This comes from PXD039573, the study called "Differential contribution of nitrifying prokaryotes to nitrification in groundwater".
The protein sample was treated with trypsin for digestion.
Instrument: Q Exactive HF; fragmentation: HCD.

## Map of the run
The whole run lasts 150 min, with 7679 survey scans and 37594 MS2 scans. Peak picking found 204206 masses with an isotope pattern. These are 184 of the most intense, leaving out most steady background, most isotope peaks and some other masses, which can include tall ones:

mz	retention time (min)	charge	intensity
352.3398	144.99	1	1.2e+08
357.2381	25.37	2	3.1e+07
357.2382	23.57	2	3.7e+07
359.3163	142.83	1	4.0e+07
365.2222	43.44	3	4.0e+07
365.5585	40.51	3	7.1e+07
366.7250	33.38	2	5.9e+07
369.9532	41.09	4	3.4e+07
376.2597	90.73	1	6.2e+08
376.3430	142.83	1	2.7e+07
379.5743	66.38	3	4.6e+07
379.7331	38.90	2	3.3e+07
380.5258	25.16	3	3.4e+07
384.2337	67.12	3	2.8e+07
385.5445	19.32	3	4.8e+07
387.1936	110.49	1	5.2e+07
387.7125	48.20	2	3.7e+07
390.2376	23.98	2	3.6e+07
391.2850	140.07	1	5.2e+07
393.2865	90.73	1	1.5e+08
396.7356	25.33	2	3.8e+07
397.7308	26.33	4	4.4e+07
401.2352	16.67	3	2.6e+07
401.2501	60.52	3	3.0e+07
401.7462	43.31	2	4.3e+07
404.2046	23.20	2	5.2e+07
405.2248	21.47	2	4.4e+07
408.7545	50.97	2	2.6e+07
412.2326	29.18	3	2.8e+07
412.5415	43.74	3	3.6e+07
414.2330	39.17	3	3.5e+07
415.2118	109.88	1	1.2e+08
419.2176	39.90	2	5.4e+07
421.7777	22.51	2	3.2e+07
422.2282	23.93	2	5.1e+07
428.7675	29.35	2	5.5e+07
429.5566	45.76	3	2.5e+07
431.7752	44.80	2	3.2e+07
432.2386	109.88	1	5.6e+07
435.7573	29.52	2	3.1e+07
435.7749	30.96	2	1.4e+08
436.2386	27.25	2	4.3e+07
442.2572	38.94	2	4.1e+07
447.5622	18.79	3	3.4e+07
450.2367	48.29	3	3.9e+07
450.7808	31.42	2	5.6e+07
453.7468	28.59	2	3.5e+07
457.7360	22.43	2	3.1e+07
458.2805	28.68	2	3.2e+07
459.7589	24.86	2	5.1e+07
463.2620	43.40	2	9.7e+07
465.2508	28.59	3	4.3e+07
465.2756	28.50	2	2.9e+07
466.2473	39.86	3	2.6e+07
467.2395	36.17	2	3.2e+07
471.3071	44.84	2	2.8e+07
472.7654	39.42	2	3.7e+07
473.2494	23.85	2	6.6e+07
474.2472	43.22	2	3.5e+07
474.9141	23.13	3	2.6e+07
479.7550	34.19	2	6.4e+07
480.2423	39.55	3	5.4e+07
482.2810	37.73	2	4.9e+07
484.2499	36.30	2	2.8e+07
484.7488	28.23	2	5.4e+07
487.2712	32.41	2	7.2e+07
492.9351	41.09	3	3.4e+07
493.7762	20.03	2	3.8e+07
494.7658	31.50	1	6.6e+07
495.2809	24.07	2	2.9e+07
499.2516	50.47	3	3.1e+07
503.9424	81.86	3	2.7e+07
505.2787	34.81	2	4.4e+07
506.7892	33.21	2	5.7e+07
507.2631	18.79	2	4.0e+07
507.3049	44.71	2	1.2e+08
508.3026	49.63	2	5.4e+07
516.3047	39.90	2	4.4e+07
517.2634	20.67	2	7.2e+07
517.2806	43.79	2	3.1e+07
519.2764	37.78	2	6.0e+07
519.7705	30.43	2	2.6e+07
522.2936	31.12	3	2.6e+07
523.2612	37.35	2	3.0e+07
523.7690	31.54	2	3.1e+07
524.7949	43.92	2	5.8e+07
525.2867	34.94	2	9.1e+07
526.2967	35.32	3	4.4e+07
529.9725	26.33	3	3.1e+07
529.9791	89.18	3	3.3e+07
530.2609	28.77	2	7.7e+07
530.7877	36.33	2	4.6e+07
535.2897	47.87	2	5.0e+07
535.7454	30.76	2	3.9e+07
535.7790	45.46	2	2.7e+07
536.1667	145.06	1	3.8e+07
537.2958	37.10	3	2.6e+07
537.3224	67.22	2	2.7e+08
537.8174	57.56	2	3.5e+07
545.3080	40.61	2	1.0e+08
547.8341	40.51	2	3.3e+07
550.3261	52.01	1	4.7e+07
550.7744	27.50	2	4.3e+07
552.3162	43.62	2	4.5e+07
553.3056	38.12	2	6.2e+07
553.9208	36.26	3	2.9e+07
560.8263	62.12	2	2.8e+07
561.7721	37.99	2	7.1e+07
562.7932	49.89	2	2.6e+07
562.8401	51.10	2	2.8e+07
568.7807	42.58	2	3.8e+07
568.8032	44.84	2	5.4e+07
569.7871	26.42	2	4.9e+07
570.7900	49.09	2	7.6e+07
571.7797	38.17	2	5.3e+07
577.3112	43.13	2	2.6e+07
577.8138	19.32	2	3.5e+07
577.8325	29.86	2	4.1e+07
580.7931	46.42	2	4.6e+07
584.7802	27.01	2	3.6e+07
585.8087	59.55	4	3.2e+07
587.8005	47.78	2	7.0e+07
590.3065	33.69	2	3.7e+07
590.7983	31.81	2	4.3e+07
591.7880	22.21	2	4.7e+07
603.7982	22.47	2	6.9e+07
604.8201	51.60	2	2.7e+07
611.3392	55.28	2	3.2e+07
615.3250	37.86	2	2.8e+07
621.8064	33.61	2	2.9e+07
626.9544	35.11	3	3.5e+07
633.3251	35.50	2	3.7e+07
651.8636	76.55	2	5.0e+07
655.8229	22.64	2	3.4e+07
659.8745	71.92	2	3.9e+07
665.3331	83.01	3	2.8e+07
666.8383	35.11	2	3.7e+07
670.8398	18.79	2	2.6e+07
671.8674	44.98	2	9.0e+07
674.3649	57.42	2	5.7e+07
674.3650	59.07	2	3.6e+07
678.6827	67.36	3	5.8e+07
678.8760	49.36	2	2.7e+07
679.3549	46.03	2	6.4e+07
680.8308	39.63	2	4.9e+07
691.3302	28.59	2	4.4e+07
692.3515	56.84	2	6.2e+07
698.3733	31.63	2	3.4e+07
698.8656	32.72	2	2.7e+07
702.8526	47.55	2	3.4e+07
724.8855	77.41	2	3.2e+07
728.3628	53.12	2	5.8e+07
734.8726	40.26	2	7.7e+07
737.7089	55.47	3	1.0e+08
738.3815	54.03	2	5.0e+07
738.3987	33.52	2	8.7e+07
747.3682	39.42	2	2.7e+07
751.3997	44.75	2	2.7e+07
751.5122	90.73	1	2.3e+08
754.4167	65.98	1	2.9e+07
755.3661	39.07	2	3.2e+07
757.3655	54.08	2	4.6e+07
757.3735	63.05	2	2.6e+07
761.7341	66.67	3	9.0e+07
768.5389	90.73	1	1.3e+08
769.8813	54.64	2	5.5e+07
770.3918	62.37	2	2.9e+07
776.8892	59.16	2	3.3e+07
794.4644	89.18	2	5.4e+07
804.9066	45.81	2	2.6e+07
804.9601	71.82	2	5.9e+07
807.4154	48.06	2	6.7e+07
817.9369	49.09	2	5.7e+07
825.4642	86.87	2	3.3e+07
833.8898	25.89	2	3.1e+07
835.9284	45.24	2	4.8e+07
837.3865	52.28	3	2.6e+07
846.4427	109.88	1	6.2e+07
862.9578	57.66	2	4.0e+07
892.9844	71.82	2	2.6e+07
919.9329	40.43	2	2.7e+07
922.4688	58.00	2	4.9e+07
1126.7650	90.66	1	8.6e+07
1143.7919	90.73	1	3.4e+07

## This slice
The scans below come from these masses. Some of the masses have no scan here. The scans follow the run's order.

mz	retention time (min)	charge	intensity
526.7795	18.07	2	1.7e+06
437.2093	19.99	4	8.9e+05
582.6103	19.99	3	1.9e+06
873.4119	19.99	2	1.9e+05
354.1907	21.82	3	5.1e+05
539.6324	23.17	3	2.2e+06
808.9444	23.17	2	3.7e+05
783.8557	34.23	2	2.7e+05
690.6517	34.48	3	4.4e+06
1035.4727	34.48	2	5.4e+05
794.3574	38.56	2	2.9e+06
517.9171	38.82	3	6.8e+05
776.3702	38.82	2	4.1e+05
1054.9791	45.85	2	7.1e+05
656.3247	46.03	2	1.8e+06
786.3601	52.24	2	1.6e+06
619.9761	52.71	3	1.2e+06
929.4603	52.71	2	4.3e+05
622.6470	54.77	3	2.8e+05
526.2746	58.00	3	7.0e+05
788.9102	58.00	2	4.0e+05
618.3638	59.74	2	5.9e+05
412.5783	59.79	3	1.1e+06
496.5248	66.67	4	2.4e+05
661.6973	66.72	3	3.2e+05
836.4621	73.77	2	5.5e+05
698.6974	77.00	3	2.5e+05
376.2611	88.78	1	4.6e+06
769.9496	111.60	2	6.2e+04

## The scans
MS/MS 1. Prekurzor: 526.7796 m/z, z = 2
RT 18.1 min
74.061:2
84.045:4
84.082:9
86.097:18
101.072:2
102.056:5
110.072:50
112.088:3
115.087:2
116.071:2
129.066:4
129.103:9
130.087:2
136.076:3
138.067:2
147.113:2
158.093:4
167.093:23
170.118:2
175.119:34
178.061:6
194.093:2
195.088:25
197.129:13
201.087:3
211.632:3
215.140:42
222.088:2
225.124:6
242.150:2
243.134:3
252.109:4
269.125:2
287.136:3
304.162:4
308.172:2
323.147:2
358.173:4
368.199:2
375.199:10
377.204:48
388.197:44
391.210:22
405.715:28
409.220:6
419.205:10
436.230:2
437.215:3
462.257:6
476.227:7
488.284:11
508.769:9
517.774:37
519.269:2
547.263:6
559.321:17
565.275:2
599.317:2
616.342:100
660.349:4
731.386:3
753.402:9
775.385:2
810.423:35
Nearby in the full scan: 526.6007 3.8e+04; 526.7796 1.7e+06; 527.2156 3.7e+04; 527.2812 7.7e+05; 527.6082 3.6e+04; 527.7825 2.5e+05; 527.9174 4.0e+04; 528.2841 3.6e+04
Best match: EIGHGALAER, very strong, 99%
Ion assignments: 84.05: imm(E-H2O) | 86.10: imm(L/I) | 101.07: int(GA-CO) | 102.06: a1 | 110.07: imm(H) | 112.09: imm(R-NH3) | 129.07: int(GA) | 158.09: y1-NH3 | 167.09: int(GH-CO) | 175.12: y1 | 195.09: int(GH) | 201.09: int(AE) | 215.14: a2 | 225.12: b2-H2O | 242.15: int(GAL) | 243.13: b2 | 252.11: int(GHG) | 287.14: y2-NH3 | 304.16: y2 | 308.17: int(IGH) | 323.15: int(GHGA) | 358.17: y3-NH3 | 368.20: y7-H2O²⁺ | 375.20: y3 | 377.20: y7²⁺ | 405.72: y8²⁺ | 409.22: a4 | 419.21: b4-H2O | 437.22: b4 | 462.26: y9²⁺ | 476.23: b5-H2O | 488.28: y4 | 517.77: precursor-H2O²⁺ | 547.26: b6-H2O | 559.32: y5 | 565.28: b6 | 599.32: y6-NH3 | 616.34: y6 | 660.35: b7-H2O | 731.39: b8-H2O | 753.40: y7 | 810.42: y8

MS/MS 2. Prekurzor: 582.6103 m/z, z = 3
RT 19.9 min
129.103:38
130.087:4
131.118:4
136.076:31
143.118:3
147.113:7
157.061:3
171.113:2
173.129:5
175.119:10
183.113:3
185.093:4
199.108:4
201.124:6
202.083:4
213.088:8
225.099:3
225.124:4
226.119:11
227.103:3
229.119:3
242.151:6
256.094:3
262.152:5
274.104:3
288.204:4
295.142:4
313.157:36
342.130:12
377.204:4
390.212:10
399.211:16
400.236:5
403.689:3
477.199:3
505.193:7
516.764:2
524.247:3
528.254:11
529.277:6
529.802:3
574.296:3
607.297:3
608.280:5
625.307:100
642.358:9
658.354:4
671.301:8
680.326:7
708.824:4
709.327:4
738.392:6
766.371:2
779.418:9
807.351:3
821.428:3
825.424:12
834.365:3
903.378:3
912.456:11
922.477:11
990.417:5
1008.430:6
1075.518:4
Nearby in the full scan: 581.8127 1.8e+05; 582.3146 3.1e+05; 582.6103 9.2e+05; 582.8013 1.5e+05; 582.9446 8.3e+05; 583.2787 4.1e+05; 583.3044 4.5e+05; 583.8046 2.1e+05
Best match: SNKPDEYSSLPEHSR, very strong, 99%
Ion assignments: 136.08: imm(Y) | 173.13: int(SL-CO) | 175.12: y1 | 183.11: int(SL-H2O) | 185.09: int(PD-CO) | 199.11: int(PE-CO) | 201.12: int(SL) | 202.08: b2 | 213.09: int(PD) | 225.10: int(HS) | 227.10: int(PE) | 262.15: y2 | 313.16: y5²⁺ | 342.13: int(PDE) | 399.21: y3 | 505.19: int(PDEY) | 524.25: b5-H2O | 528.25: y4 | 607.30: y5-H2O | 608.28: y5-NH3 | 625.31: y5 | 671.30: b6 | 708.82: y12²⁺ | 709.33: y12²⁺ isotope | 738.39: y6 | 825.42: y7 | 834.37: b7 | 903.38: b8-H2O | 912.46: y8 | 990.42: b9-H2O | 1008.43: b9 | 1075.52: y9

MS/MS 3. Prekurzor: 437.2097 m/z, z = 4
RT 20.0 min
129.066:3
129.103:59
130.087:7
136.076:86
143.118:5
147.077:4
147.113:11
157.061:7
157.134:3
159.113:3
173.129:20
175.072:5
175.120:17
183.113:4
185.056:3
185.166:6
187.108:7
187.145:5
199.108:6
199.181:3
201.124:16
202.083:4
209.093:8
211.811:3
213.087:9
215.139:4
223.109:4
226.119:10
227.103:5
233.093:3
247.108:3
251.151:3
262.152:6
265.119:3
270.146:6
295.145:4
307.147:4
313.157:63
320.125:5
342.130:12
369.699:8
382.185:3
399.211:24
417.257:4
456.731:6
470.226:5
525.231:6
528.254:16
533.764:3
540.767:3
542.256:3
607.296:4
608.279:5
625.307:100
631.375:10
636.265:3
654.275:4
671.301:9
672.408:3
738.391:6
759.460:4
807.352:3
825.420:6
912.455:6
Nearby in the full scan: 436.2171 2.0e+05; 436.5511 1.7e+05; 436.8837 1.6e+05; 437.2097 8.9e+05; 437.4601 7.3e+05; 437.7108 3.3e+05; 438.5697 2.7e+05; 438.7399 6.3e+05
Same neutral mass as scan 2, at another charge and at about the same time. The peaks in common include that scan's y2, y3, y4, y5, y5²⁺, y6, y7 and y8.
Best match: SNKPDEYSSLPEHSR, very strong, 99%
Ion assignments: 136.08: imm(Y) | 147.08: int(SS-CO) | 157.06: int(SS-H2O) | 173.13: int(SL-CO) | 175.07: int(SS) | 175.12: y1 | 183.11: int(SL-H2O) | 185.06: b2-NH3 | 199.11: int(PE-CO) | 201.12: int(SL) | 202.08: b2 | 209.09: int(PE-H2O) | 213.09: int(PD) | 227.10: int(PE) | 262.15: y2 | 313.16: y5²⁺ | 342.13: int(PDE) | 369.70: y6²⁺ | 382.19: y3-NH3 | 399.21: y3 | 456.73: y8²⁺ | 470.23: int(KPDE) | 525.23: b5-NH3 | 528.25: y4 | 542.26: b5 | 607.30: y5-H2O | 608.28: y5-NH3 | 625.31: y5 | 654.28: b6-NH3 | 671.30: b6 | 738.39: y6 | 825.42: y7 | 912.46: y8

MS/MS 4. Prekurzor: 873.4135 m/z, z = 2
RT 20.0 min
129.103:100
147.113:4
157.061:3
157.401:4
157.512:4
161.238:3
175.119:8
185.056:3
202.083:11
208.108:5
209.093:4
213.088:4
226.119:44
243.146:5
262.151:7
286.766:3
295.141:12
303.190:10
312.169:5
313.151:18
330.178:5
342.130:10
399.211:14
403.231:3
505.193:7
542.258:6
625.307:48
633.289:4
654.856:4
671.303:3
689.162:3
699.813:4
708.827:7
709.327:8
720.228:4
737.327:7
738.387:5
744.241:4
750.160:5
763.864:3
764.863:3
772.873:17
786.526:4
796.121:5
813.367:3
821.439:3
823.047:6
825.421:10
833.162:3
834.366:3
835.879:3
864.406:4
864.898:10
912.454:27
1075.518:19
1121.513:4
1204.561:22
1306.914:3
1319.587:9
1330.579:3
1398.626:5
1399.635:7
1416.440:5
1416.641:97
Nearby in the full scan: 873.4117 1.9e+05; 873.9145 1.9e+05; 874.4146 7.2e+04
The same neutral mass as scan 3, in a different charge state and at about the same time. Shared peaks include that scan's b6, y1, y2, y3, y5, y6, y7 and y8.
Best match: SNKPDEYSSLPEHSR, very strong, 99%
Ion assignments: 175.12: y1 | 185.06: b2-NH3 | 202.08: b2 | 213.09: int(PD) | 243.15: int(NK) | 262.15: y2 | 312.17: b3-H2O | 313.15: b3-NH3 | 330.18: b3 | 342.13: int(PDE) | 399.21: y3 | 505.19: int(PDEY) | 542.26: b5 | 625.31: y5 | 671.30: b6 | 699.81: y12-H2O²⁺ | 708.83: y12²⁺ | 709.33: y12²⁺ isotope | 738.39: y6 | 763.86: y13-H2O²⁺ | 772.87: y13²⁺ | 825.42: y7 | 834.37: b7 | 864.41: precursor-H2O²⁺ | 864.90: precursor-NH3²⁺ | 912.45: y8 | 1075.52: y9 | 1121.51: b10 | 1204.56: y10 | 1319.59: y11 | 1330.58: b12-NH3 | 1398.63: y12-H2O | 1399.64: y12-H2O isotope | 1416.64: y12

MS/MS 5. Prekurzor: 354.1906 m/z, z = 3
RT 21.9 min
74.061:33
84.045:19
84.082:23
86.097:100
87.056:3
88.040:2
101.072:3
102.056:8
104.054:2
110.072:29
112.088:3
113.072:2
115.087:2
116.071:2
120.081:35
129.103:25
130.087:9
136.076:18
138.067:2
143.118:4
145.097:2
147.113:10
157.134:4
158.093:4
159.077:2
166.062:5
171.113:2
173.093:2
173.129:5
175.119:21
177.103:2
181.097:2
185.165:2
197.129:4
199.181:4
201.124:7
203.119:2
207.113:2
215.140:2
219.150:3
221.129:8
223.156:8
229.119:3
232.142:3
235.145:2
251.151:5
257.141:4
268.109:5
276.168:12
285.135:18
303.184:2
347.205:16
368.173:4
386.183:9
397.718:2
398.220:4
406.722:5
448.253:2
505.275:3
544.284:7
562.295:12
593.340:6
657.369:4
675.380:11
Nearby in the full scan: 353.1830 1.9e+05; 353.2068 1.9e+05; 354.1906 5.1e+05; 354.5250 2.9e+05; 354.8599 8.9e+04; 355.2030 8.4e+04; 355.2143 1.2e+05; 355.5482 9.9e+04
Best match: TFHIGGTATR, very strong, 99%
Ion assignments: 74.06: a1 | 86.10: imm(L/I) | 110.07: imm(H) | 112.09: imm(R-NH3) | 120.08: imm(F) | 143.12: int(IG-CO) | 145.10: int(TA-CO) | 158.09: y1-NH3 | 159.08: int(GT) | 171.11: int(IG) | 173.09: int(TA) | 175.12: y1 | 221.13: a2 | 223.16: int(HI-CO) | 251.15: int(HI) | 257.14: int(FH-CO) | 276.17: y2 | 285.14: int(FH) | 347.21: y3 | 368.17: b3-H2O | 386.18: b3 | 397.72: y8-H2O²⁺ | 398.22: int(FHI) | 406.72: y8²⁺ | 448.25: y4 | 505.28: y5 | 544.28: y6-H2O | 562.30: y6 | 657.37: y7-H2O | 675.38: y7

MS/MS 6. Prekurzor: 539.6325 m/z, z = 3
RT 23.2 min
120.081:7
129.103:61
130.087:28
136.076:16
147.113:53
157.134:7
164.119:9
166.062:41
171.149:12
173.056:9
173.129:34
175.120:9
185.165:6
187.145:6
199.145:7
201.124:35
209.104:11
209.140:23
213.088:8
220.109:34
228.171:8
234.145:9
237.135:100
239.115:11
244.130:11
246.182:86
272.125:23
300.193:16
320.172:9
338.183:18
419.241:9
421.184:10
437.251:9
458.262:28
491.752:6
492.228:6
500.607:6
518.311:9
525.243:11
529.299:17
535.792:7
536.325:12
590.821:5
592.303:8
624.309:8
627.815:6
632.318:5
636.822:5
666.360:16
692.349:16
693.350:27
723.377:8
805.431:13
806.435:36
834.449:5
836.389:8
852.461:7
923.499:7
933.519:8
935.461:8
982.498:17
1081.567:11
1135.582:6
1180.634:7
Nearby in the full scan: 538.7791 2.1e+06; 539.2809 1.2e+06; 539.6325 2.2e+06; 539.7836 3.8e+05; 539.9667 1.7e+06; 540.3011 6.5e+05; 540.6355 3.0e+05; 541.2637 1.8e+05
Best match: VHTVVVSTQHAPDVK, very strong, 99%
Ion assignments: 129.10: y1-H2O | 130.09: y1-NH3 | 147.11: y1 | 171.15: int(VV-CO) | 173.13: int(TV-CO) | 199.15: int(VV) | 201.12: int(TV) | 209.10: int(HA) | 209.14: a2 | 213.09: int(PD) | 228.17: y2-H2O | 237.14: b2 | 239.12: int(HT) | 246.18: y2 | 300.19: int(TVV) | 320.17: b3-H2O | 338.18: b3 | 419.24: b4-H2O | 421.18: int(HAPD) | 437.25: b4 | 458.26: y4 | 491.75: y9²⁺ | 518.31: b5-H2O | 529.30: y5 | 535.79: b10-H2O²⁺ | 536.33: b5 | 590.82: y11²⁺ | 666.36: y6 | 933.52: b9-H2O | 982.50: y9 | 1081.57: y10 | 1180.63: y11

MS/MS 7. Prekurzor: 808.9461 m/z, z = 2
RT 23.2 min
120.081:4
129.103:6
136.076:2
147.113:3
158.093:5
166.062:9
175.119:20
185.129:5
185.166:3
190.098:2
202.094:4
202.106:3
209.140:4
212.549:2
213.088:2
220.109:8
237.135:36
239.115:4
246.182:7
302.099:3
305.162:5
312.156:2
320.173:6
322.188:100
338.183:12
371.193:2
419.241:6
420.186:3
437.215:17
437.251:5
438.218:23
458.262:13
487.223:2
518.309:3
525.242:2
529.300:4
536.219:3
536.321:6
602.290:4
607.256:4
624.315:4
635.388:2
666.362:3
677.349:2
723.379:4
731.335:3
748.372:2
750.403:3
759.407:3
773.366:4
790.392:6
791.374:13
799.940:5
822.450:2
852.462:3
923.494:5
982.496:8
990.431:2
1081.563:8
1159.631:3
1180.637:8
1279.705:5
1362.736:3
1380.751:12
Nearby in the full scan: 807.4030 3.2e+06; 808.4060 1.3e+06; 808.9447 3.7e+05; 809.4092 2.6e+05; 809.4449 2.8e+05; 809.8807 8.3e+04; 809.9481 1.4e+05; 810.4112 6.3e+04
The same neutral mass as scan 6, at another charge and at about the same time. Recurring here: scan 6's y1, y2, y4, y5, y6, y9, y10 and y11.
Best match: VHTVVVSTQHAPDVK, very strong, 99%
Ion assignments: 129.10: y1-H2O | 147.11: y1 | 209.14: a2 | 237.14: b2 | 246.18: y2 | 312.16: int(PDV) | 320.17: b3-H2O | 338.18: b3 | 419.24: b4-H2O | 437.25: b4 | 458.26: y4 | 518.31: b5-H2O | 529.30: y5 | 536.32: b5 | 635.39: b6 | 666.36: y6 | 677.35: b13-H2O²⁺ | 750.40: y14-H2O²⁺ | 759.41: y14²⁺ | 799.94: precursor-H2O²⁺ | 982.50: y9 | 1081.56: y10 | 1159.63: b11 | 1180.64: y11 | 1279.71: y12 | 1362.74: y13-H2O | 1380.75: y13

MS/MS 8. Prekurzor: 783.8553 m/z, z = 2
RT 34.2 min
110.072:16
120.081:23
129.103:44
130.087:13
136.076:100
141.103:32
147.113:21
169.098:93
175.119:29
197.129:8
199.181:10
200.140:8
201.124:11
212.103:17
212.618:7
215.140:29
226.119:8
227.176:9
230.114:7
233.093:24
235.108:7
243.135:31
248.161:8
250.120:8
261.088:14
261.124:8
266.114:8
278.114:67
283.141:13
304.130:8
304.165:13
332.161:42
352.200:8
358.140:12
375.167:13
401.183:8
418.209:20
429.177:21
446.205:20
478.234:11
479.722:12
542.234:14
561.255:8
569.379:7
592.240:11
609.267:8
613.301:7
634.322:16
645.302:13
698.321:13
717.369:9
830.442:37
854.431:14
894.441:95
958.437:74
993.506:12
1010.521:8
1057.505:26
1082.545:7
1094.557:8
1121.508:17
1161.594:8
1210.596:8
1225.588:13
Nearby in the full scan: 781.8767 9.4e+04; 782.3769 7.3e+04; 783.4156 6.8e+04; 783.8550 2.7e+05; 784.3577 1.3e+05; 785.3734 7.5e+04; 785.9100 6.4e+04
Best match: YNPAYPYGVTM(ox)M(ox)K, strong, 95%
Ion assignments: 129.10: y1-H2O | 130.09: y1-NH3 | 136.08: imm(Y) | 147.11: y1 | 250.12: a2 | 261.09: b2-NH3 | 278.11: b2 | 283.14: int(NPA) | 332.16: int(PAY) | 358.14: b3-NH3 | 375.17: b3 | 418.21: a4 | 429.18: b4-NH3 | 446.21: b4 | 478.23: y4-CH4SO | 479.72: y8²⁺ | 542.23: y4 | 561.26: y9²⁺ | 592.24: b5-NH3 | 609.27: b5 | 613.30: y11-CH4SO²⁺ | 634.32: y6-CH4SO | 645.30: y11²⁺ | 698.32: y6 | 894.44: y8-CH4SO | 958.44: y8 | 1057.51: y9-CH4SO | 1121.51: y9 | 1225.59: y11-CH4SO

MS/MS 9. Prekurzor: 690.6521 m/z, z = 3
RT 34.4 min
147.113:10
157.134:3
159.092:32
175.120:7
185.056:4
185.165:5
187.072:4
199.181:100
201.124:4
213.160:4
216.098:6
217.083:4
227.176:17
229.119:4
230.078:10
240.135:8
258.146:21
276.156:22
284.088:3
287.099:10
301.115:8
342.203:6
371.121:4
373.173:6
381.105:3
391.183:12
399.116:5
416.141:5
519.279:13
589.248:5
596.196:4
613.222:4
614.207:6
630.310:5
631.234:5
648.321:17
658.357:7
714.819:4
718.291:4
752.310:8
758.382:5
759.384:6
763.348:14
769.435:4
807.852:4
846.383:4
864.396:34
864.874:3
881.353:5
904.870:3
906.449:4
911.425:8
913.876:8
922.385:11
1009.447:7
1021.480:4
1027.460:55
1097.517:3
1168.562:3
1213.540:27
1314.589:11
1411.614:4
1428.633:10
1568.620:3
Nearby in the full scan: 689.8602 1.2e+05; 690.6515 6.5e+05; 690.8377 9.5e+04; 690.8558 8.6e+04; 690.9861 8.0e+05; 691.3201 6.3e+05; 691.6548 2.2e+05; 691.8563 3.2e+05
Best match: LIDNGENTWYTDEKDEK, very strong, 99%
Ion assignments: 147.11: y1 | 159.09: imm(W) | 187.07: int(GE) | 199.18: a2 | 201.12: int(ID-CO) | 216.10: int(NT) | 217.08: int(TD) | 227.18: b2 | 229.12: int(ID) | 230.08: int(DN) | 258.15: y2-H2O | 276.16: y2 | 287.10: int(DNG) | 301.12: int(NGE) | 342.20: b3 | 373.17: y3-H2O | 391.18: y3 | 416.14: int(DNGE) | 519.28: y4 | 630.31: y5-H2O | 648.32: y5 | 714.82: y11²⁺ | 763.35: y6 | 807.85: y13²⁺ | 846.38: y7-H2O | 864.40: y7 | 864.87: y14²⁺ | 913.88: y15-NH3²⁺ | 922.39: y15²⁺ | 1009.45: y8-H2O | 1027.46: y8 | 1213.54: y9 | 1314.59: y10 | 1411.61: y11-NH3 | 1428.63: y11

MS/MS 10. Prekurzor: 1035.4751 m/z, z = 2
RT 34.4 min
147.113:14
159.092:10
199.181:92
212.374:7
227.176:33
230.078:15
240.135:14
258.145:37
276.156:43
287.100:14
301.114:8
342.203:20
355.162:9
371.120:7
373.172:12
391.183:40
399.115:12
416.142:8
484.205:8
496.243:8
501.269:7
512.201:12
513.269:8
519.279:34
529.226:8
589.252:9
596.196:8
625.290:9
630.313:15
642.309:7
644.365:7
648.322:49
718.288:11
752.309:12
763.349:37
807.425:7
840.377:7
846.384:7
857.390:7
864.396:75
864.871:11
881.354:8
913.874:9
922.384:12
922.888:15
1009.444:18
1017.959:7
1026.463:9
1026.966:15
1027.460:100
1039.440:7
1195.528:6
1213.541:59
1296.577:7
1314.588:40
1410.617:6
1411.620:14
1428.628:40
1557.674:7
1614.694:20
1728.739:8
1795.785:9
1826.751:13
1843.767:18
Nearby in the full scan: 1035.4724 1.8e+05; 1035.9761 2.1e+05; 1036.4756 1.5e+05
Same neutral mass as scan 9, in a different charge state and at about the same time. The peaks in common include that scan's y6, y7, y8, y9, y10, y11, y14²⁺ and y15²⁺.
Best match: LIDNGENTWYTDEKDEK, very strong, 99%
Ion assignments: 147.11: y1 | 159.09: imm(W) | 199.18: a2 | 227.18: b2 | 230.08: int(DN) | 258.15: y2-H2O | 276.16: y2 | 287.10: int(DNG) | 301.11: int(NGE) | 342.20: b3 | 373.17: y3-H2O | 391.18: y3 | 416.14: int(DNGE) | 496.24: b5-NH3 | 501.27: y4-H2O | 513.27: b5 | 519.28: y4 | 625.29: b6-NH3 | 630.31: y5-H2O | 642.31: b6 | 648.32: y5 | 763.35: y6 | 840.38: b14²⁺ | 846.38: y7-H2O | 864.40: y7 | 864.87: y14²⁺ | 913.87: y15-NH3²⁺ | 922.38: y15²⁺ | 922.89: y15²⁺ isotope | 1009.44: y8-H2O | 1026.46: precursor-H2O²⁺ | 1026.97: precursor-NH3²⁺ | 1027.46: y8 | 1195.53: y9-H2O | 1213.54: y9 | 1296.58: y10-H2O | 1314.59: y10 | 1410.62: y11-H2O | 1428.63: y11 | 1557.67: y12 | 1614.69: y13 | 1728.74: y14 | 1826.75: y15-NH3 | 1843.77: y15

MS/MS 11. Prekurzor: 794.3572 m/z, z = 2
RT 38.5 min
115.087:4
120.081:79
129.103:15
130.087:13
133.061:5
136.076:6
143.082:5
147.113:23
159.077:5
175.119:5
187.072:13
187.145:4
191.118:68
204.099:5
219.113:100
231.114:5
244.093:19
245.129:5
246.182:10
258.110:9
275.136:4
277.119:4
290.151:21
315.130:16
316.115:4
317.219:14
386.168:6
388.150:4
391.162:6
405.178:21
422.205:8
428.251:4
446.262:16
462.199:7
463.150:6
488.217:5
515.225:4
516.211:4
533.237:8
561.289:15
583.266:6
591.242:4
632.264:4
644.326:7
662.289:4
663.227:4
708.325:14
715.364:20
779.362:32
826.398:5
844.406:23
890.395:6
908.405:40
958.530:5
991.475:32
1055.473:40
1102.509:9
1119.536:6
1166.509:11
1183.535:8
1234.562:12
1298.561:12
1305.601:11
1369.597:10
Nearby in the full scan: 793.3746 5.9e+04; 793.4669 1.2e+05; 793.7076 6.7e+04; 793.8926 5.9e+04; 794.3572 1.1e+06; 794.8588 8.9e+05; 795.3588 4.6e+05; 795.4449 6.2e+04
Best match: FAADQFEAM(ox)DEAVK, very strong, 99%
Ion assignments: 115.09: int(AA-CO) | 120.08: imm(F) | 129.10: y1-H2O | 130.09: y1-NH3 | 143.08: int(AA) | 147.11: y1 | 159.08: int(AD-CO) | 187.07: int(AD) | 191.12: a2 | 219.11: b2 | 244.09: int(DQ) | 246.18: y2 | 258.11: int(AAD) | 277.12: int(FE) | 290.15: b3 | 315.13: int(ADQ) | 316.12: int(DEA) | 317.22: y3 | 386.17: int(AADQ) | 391.16: int(DQF) | 405.18: b4 | 428.25: y4-H2O | 446.26: y4 | 462.20: int(ADQF) | 463.15: int(EAM(ox)D) | 515.23: b5-H2O | 516.21: b5-NH3 | 533.24: b5 | 561.29: y5 | 583.27: y10-H2O²⁺ | 644.33: y6-CH4SO | 662.29: b6-H2O | 708.33: y6 | 715.36: y7-CH4SO | 779.36: y7 | 844.41: y8-CH4SO | 890.40: y8-H2O | 908.41: y8 | 991.48: y9-CH4SO | 1055.47: y9 | 1119.54: y10-CH4SO | 1166.51: y10-NH3 | 1183.54: y10 | 1234.56: y11-CH4SO | 1298.56: y11 | 1305.60: y12-CH4SO | 1369.60: y12

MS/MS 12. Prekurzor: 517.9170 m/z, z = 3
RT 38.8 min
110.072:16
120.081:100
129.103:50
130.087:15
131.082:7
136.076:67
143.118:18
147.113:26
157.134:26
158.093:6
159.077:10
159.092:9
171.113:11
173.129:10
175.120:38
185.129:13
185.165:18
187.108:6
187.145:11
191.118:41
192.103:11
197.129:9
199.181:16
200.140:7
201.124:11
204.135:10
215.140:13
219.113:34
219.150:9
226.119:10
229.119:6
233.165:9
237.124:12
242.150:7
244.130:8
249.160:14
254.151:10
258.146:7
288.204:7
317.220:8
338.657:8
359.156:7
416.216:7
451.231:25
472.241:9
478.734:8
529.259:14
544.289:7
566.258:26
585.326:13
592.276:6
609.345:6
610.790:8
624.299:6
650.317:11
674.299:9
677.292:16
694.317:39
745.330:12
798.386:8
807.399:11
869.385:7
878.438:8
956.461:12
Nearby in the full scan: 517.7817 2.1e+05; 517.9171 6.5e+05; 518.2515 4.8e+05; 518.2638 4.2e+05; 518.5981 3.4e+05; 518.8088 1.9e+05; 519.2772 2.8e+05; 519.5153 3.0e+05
Best match: DKDESVAIQDFER, very strong, 99%
Ion assignments: 120.08: imm(F) | 158.09: y1-NH3 | 175.12: y1 | 226.12: y3²⁺ | 244.13: b2 | 258.15: int(SVA) | 338.66: y5-H2O²⁺ | 359.16: b3 | 451.23: y3 | 566.26: y4 | 674.30: b6 | 677.29: y5-NH3 | 694.32: y5 | 807.40: y6 | 878.44: y7

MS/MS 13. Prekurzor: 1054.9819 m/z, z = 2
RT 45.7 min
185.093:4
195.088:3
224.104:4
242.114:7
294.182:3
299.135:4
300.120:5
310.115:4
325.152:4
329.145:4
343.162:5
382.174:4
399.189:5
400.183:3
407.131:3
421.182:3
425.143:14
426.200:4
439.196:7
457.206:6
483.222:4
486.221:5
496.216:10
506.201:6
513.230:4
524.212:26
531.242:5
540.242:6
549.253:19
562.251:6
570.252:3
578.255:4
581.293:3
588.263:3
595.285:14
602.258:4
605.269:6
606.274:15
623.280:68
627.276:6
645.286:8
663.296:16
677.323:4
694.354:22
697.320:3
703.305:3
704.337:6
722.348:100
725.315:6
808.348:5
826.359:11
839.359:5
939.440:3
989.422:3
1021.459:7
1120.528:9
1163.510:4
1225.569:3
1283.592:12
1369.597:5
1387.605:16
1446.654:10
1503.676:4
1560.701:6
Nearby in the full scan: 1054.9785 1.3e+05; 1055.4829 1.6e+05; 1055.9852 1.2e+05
Best match: HGDDVVVPSDVYYGGPSGTTS, very strong, 99%
Ion assignments: 185.09: int(PS) | 195.09: b2 | 224.10: int(GPS-H2O) | 242.11: int(GPS) | 299.14: int(GGPS) | 300.12: int(PSD) | 310.12: b3 | 343.16: int(PSGT) | 399.19: int(VPSD) | 407.13: b4-H2O | 425.14: b4 | 426.20: int(VYY) | 483.22: int(VYYG) | 496.22: a5 | 506.20: b5-H2O | 524.21: b5 | 531.24: y6-H2O | 549.25: y6 | 562.25: int(PSDVY) | 588.26: y7-H2O | 595.29: a6 | 605.27: b6-H2O | 606.27: y7 | 623.28: b6 | 645.29: y8-H2O | 663.30: y8 | 694.35: a7 | 704.34: b7-H2O | 722.35: b7 | 725.32: int(PSDVYY) | 808.35: y9-H2O | 826.36: y9 | 989.42: y10 | 1021.46: b10 | 1120.53: b11 | 1283.59: b12 | 1369.60: y14-H2O | 1387.61: y14 | 1446.65: b13 | 1503.68: b14 | 1560.70: b15

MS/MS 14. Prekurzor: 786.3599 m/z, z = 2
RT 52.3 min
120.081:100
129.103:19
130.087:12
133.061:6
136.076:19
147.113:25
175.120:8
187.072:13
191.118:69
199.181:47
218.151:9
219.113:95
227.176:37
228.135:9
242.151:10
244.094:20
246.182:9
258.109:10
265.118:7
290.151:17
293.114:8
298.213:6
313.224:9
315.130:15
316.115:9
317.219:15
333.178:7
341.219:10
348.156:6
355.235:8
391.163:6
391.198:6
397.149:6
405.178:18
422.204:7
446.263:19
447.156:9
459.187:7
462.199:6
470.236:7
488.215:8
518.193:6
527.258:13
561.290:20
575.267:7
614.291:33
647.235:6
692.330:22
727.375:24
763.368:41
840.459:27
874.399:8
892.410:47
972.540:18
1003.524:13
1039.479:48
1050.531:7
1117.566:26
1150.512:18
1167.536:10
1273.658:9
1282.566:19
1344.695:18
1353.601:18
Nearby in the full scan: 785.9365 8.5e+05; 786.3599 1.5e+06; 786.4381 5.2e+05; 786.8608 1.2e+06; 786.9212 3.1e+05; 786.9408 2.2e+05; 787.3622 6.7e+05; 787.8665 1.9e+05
Relative to scan 11, this peptide measures about 15.99 Da lighter. The peaks in common include that scan's b2, b3, b4, y1, y2, y3, y4 and y5. Shifted by that mass: that scan's y6 to 692.33, y7 to 763.37, y8 to 892.41, y9 to 1039.48, y10 to 1167.54.
Best match: FAADQFEAMDEAVK, very strong, 99%
Ion assignments: 120.08: imm(F) | 129.10: y1-H2O | 130.09: y1-NH3 | 147.11: y1 | 187.07: int(AD) | 191.12: a2 | 219.11: b2 | 244.09: int(DQ) | 246.18: y2 | 258.11: int(AAD) | 290.15: b3 | 315.13: int(ADQ) | 316.12: int(DEA) | 317.22: y3 | 348.16: int(FEA) | 391.16: int(DQF) | 405.18: b4 | 446.26: y4 | 447.16: int(EAMD) | 462.20: int(ADQF) | 561.29: y5 | 575.27: y10-H2O²⁺ | 692.33: y6 | 763.37: y7 | 874.40: y8-H2O | 892.41: y8 | 1039.48: y9 | 1150.51: y10-NH3 | 1167.54: y10 | 1282.57: y11 | 1353.60: y12

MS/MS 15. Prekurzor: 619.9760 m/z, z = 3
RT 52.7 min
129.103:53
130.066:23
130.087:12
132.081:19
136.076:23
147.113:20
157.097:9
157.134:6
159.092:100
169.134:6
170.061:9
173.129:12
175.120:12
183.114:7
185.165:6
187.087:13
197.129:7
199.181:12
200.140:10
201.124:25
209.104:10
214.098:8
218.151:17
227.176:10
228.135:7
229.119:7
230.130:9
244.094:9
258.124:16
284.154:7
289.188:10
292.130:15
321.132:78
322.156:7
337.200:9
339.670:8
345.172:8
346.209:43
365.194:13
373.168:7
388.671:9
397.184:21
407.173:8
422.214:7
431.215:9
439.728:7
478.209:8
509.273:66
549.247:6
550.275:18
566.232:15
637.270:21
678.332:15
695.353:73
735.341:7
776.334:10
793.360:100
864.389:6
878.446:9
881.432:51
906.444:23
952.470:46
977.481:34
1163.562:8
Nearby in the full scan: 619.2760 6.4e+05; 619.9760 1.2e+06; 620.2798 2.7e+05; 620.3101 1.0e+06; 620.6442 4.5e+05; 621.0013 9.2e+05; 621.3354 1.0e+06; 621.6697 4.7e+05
Best match: GVAHGQQDIAWWYGAAK, very strong, 99%
Ion assignments: 129.10: a2 | 130.09: y1-NH3 | 136.08: imm(Y) | 147.11: y1 | 157.10: b2 | 159.09: imm(W) | 200.14: a3 | 201.12: y2-NH3 | 209.10: int(AH) | 218.15: y2 | 228.14: b3 | 229.12: int(DI) | 230.13: int(AW-CO) | 244.09: int(QD) | 258.12: int(AW) | 289.19: y3 | 292.13: int(YGA) | 337.20: a4 | 339.67: b7²⁺ | 345.17: int(WW-CO) | 346.21: y4 | 365.19: b4 | 373.17: int(WW) | 388.67: b8-NH3²⁺ | 397.18: b8²⁺ | 407.17: int(WYG) | 422.21: b5 | 478.21: int(WYGA) | 509.27: y5 | 550.28: b6 | 678.33: b7 | 695.35: y6 | 776.33: b8-NH3 | 793.36: b8 | 878.45: a9 | 881.43: y7 | 906.44: b9 | 952.47: y8 | 977.48: b10 | 1163.56: b11

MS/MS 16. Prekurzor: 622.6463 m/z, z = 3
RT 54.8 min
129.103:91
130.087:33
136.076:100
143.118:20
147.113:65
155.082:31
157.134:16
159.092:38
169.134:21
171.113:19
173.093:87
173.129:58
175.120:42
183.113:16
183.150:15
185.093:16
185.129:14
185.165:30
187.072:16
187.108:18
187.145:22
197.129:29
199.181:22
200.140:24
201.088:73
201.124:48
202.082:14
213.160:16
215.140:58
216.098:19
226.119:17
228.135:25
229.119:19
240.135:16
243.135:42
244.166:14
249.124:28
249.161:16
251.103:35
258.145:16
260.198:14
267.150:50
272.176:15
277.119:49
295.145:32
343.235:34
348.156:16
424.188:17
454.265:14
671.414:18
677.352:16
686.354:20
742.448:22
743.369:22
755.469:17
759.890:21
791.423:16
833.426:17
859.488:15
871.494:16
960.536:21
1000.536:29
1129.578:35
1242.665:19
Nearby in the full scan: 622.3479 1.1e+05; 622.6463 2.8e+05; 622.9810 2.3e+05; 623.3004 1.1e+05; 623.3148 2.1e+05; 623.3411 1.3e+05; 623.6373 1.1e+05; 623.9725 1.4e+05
Best match: AEFFELEEEAAKEPVK, very strong, 99%
Ion assignments: 129.10: y1-H2O | 130.09: y1-NH3 | 147.11: y1 | 173.09: a2 | 201.09: b2 | 343.24: y3 | 348.16: b3 | 424.19: int(EFF) | 454.27: y4-H2O | 671.41: y6 | 677.35: y12-H2O²⁺ | 686.35: y12²⁺ | 742.45: y7 | 759.89: y13²⁺ | 833.43: y14²⁺ | 871.49: y8 | 1000.54: y9 | 1129.58: y10 | 1242.67: y11

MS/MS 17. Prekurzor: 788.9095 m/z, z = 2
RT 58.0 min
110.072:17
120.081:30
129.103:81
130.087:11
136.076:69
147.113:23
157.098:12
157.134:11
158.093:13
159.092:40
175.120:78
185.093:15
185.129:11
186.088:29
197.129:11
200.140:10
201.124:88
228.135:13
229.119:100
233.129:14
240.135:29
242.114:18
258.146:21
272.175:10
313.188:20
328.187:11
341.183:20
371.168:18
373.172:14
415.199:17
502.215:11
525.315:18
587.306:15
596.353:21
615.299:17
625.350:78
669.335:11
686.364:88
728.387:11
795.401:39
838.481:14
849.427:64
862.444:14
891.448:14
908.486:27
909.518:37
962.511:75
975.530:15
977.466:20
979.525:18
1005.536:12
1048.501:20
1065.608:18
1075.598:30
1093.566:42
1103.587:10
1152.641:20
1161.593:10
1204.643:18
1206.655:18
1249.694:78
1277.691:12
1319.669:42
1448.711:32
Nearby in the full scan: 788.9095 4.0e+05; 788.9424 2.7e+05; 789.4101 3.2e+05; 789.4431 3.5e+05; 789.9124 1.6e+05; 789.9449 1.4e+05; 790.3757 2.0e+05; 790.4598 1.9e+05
Best match: KEDEILYPWIDR, very strong, 99%
Ion assignments: 136.08: imm(Y) | 158.09: y1-NH3 | 159.09: imm(W) | 175.12: y1 | 240.14: b2-H2O | 258.15: b2 | 373.17: b3 | 415.20: int(WID) | 502.22: b4 | 587.31: a5 | 615.30: b5 | 669.34: y5-NH3 | 686.36: y5 | 728.39: b6 | 849.43: y6 | 891.45: b7 | 962.51: y7 | 1075.60: y8 | 1204.64: y9 | 1319.67: y10 | 1448.71: y11

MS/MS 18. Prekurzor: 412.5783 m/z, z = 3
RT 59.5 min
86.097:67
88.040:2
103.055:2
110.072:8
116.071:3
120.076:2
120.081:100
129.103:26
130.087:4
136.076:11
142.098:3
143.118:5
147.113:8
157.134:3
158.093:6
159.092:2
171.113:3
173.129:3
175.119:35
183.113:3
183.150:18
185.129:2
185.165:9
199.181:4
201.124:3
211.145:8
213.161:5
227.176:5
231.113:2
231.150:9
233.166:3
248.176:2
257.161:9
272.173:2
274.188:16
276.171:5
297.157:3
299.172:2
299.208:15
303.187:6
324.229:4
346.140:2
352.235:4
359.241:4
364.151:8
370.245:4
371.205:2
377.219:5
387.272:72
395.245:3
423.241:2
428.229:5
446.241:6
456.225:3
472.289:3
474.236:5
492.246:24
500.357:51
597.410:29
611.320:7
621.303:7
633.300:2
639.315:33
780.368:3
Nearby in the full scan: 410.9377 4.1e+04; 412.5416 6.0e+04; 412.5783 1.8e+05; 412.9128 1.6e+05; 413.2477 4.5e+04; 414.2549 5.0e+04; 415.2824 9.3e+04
Best match: KFTDFPLLVR, very strong, 99%
Ion assignments: 86.10: imm(L/I) | 88.04: imm(D) | 120.08: imm(F) | 158.09: y1-NH3 | 175.12: y1 | 183.15: int(PL-CO) | 185.17: int(LV-CO) | 199.18: int(LL-CO) | 211.15: int(PL) | 213.16: int(LV) | 227.18: int(LL) | 248.18: a2 | 257.16: y2-NH3 | 274.19: y2 | 276.17: b2 | 299.21: y5²⁺ | 324.23: int(PLL) | 346.14: int(FTD-H2O) | 364.15: int(FTD) | 370.25: y3-NH3 | 377.22: b3 | 387.27: y3 | 474.24: b4-H2O | 492.25: b4 | 500.36: y4 | 597.41: y5 | 611.32: a5 | 621.30: b5-H2O | 639.32: b5

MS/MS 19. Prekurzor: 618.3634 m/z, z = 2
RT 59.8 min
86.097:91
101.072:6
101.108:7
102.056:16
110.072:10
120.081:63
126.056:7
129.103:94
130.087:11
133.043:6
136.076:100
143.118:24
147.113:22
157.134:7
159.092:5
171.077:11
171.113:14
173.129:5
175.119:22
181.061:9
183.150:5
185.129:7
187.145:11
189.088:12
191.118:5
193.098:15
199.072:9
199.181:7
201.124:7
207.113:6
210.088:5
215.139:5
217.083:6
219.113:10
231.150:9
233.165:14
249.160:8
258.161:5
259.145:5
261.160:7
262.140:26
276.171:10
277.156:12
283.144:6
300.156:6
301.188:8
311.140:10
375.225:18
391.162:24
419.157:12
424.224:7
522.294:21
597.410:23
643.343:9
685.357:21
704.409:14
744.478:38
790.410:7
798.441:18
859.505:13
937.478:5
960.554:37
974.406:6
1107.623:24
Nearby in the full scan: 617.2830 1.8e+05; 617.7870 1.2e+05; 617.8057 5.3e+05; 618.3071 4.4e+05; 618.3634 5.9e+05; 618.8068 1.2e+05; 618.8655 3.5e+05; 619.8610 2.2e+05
Same neutral mass as scan 18, at another charge and at about the same time. Recurring here: that scan's b2, y1 and y5.
Best match: KFTDFPLLVR, very strong, 99%
Ion assignments: 86.10: imm(L/I) | 101.11: a1 | 120.08: imm(F) | 175.12: y1 | 258.16: b2-H2O | 259.15: b2-NH3 | 276.17: b2 | 597.41: y5 | 744.48: y6 | 859.51: y7 | 960.55: y8 | 1107.62: y9

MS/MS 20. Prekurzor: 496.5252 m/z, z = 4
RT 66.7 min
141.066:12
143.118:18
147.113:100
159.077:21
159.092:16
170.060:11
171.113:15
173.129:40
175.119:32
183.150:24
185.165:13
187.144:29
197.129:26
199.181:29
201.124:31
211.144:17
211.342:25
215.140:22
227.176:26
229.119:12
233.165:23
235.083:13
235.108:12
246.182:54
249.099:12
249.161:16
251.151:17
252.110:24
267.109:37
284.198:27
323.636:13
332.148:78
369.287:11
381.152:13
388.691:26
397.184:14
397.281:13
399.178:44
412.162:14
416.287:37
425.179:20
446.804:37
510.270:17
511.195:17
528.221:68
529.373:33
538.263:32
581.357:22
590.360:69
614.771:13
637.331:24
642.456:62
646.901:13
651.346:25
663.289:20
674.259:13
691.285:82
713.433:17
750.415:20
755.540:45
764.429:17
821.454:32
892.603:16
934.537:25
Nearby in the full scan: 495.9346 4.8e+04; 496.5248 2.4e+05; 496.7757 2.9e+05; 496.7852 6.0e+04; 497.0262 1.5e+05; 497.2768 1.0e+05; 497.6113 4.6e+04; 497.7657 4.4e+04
Best match: FNHEYIGTEHILLGLVK, very strong, 99%
Ion assignments: 141.07: int(GT-H2O) | 143.12: int(IG-CO) | 147.11: y1 | 159.08: int(GT) | 171.11: int(IG) | 199.18: int(IL-CO) | 227.18: int(IL) | 246.18: y2 | 249.10: int(HE-H2O) | 251.15: int(HI) | 252.11: int(NH) | 267.11: int(HE) | 284.20: int(LLG) | 381.15: int(NHE) | 397.28: int(ILLG) | 399.18: b3 | 416.29: y4 | 425.18: int(GTEH) | 446.80: y8²⁺ | 511.20: b4-NH3 | 528.22: b4 | 529.37: y5 | 581.36: y11-H2O²⁺ | 590.36: y11²⁺ | 614.77: b10²⁺ | 642.46: y6 | 646.90: y12²⁺ | 663.29: a5 | 674.26: b5-NH3 | 691.29: b5 | 755.54: y7 | 892.60: y8

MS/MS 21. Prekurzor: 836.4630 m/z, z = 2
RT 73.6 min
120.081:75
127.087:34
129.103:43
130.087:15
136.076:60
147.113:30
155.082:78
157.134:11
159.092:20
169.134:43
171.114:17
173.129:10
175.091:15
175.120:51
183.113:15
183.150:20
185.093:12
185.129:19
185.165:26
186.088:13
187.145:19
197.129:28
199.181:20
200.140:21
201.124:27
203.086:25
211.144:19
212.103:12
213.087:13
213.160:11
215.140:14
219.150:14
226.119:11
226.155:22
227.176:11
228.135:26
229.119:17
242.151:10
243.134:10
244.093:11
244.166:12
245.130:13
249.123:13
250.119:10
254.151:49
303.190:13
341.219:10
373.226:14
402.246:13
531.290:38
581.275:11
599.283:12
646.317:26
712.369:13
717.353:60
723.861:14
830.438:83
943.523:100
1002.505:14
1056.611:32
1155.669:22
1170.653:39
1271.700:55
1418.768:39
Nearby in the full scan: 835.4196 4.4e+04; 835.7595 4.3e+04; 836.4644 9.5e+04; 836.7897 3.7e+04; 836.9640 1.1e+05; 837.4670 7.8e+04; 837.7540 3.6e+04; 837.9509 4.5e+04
Best match: GPVFTNLLLADEINR, very strong, 99%
Ion assignments: 120.08: imm(F) | 127.09: a2 | 155.08: b2 | 157.13: int(LA-CO) | 169.13: int(PV-CO) | 175.12: y1 | 185.13: int(LA) | 197.13: int(PV) | 199.18: int(LL-CO) | 200.14: int(NL-CO) | 215.14: int(EI-CO) | 226.16: a3 | 227.18: int(LL) | 228.14: int(NL) | 243.13: int(EI) | 249.12: int(FT) | 254.15: b3 | 341.22: int(NLL) | 402.25: y3 | 531.29: y4 | 599.28: b6-NH3 | 646.32: y5 | 712.37: b7-NH3 | 717.35: y6 | 830.44: y7 | 943.52: y8 | 1056.61: y9 | 1170.65: y10 | 1271.70: y11 | 1418.77: y12

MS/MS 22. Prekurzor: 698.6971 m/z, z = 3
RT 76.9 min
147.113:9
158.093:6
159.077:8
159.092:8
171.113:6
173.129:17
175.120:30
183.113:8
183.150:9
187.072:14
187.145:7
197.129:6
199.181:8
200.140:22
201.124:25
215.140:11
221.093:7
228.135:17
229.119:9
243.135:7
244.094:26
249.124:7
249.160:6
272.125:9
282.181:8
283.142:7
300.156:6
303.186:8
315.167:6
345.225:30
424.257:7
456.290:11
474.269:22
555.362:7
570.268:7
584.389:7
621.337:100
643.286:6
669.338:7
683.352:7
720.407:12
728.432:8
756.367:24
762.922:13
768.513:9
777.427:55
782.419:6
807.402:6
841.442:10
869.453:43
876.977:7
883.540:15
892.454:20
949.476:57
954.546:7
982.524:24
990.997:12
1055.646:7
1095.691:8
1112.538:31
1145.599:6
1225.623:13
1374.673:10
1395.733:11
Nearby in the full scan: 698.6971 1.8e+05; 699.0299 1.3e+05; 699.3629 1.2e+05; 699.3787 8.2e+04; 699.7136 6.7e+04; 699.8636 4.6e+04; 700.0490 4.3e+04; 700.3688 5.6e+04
Best match: ISVFDHGLLYGDGVFEGIR, very strong, 99%
Ion assignments: 158.09: y1-NH3 | 159.08: int(EG-CO) | 171.11: int(GL) | 173.13: a2 | 175.12: y1 | 183.11: b2-H2O | 187.07: int(EG) | 201.12: b2 | 221.09: int(YG) | 272.13: int(DGV) | 282.18: b3-H2O | 300.16: int(EGI) | 345.23: y3 | 474.27: y4 | 621.34: y5 | 720.41: y6 | 756.37: b7 | 777.43: y7 | 869.45: b8 | 892.45: y8 | 949.48: y9 | 991.00: y18²⁺ | 1112.54: y10 | 1145.60: b10 | 1225.62: y11 | 1374.67: b13 | 1395.73: y13

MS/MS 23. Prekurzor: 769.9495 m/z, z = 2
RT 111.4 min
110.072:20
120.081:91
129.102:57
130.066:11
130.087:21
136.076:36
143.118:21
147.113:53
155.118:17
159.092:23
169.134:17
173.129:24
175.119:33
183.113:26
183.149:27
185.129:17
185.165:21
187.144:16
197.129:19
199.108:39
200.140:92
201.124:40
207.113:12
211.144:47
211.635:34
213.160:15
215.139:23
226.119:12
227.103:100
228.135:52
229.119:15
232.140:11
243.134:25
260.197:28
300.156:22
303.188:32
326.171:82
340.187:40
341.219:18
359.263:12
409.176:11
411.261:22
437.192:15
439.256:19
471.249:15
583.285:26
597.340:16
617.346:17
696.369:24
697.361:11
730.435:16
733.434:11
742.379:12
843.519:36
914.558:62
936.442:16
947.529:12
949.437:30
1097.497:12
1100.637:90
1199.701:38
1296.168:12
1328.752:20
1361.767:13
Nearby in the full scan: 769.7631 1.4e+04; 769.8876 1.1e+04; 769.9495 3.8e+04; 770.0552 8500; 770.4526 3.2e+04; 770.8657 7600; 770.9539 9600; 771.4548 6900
Best match: IPEVWAILEEVIK, very strong, 99%
Ion assignments: 129.10: y1-H2O | 130.09: y1-NH3 | 147.11: y1 | 159.09: imm(W) | 183.15: a2 | 211.14: b2 | 260.20: y2 | 326.17: int(PEV) | 340.19: b3 | 359.26: y3 | 411.26: a4 | 439.26: b4 | 583.29: int(PEVWA) | 617.35: y5 | 696.37: b6 | 730.44: y6 | 843.52: y7 | 914.56: y8 | 1100.64: y9 | 1199.70: y10 | 1328.75: y11

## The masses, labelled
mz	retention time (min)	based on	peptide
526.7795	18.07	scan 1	EIGHGALAER
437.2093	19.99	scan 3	SNKPDEYSSLPEHSR
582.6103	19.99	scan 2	SNKPDEYSSLPEHSR
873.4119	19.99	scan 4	SNKPDEYSSLPEHSR
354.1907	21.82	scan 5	TFHIGGTATR
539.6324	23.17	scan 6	VHTVVVSTQHAPDVK
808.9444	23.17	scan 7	VHTVVVSTQHAPDVK
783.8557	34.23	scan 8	YNPAYPYGVTM(ox)M(ox)K
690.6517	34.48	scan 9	LIDNGENTWYTDEKDEK
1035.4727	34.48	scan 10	LIDNGENTWYTDEKDEK
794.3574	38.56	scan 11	FAADQFEAM(ox)DEAVK
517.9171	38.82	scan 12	DKDESVAIQDFER
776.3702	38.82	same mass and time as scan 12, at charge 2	DKDESVAIQDFER
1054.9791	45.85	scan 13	HGDDVVVPSDVYYGGPSGTTS
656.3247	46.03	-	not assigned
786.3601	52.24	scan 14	FAADQFEAMDEAVK
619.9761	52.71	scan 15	GVAHGQQDIAWWYGAAK
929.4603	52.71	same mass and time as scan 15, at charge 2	GVAHGQQDIAWWYGAAK
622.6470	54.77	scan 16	AEFFELEEEAAKEPVK
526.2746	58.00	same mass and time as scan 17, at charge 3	KEDEILYPWIDR
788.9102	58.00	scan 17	KEDEILYPWIDR
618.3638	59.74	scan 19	KFTDFPLLVR
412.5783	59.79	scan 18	KFTDFPLLVR
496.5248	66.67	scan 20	FNHEYIGTEHILLGLVK
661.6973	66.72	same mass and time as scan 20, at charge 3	FNHEYIGTEHILLGLVK
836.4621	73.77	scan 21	GPVFTNLLLADEINR
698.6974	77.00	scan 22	ISVFDHGLLYGDGVFEGIR
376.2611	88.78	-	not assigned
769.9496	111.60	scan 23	IPEVWAILEEVIK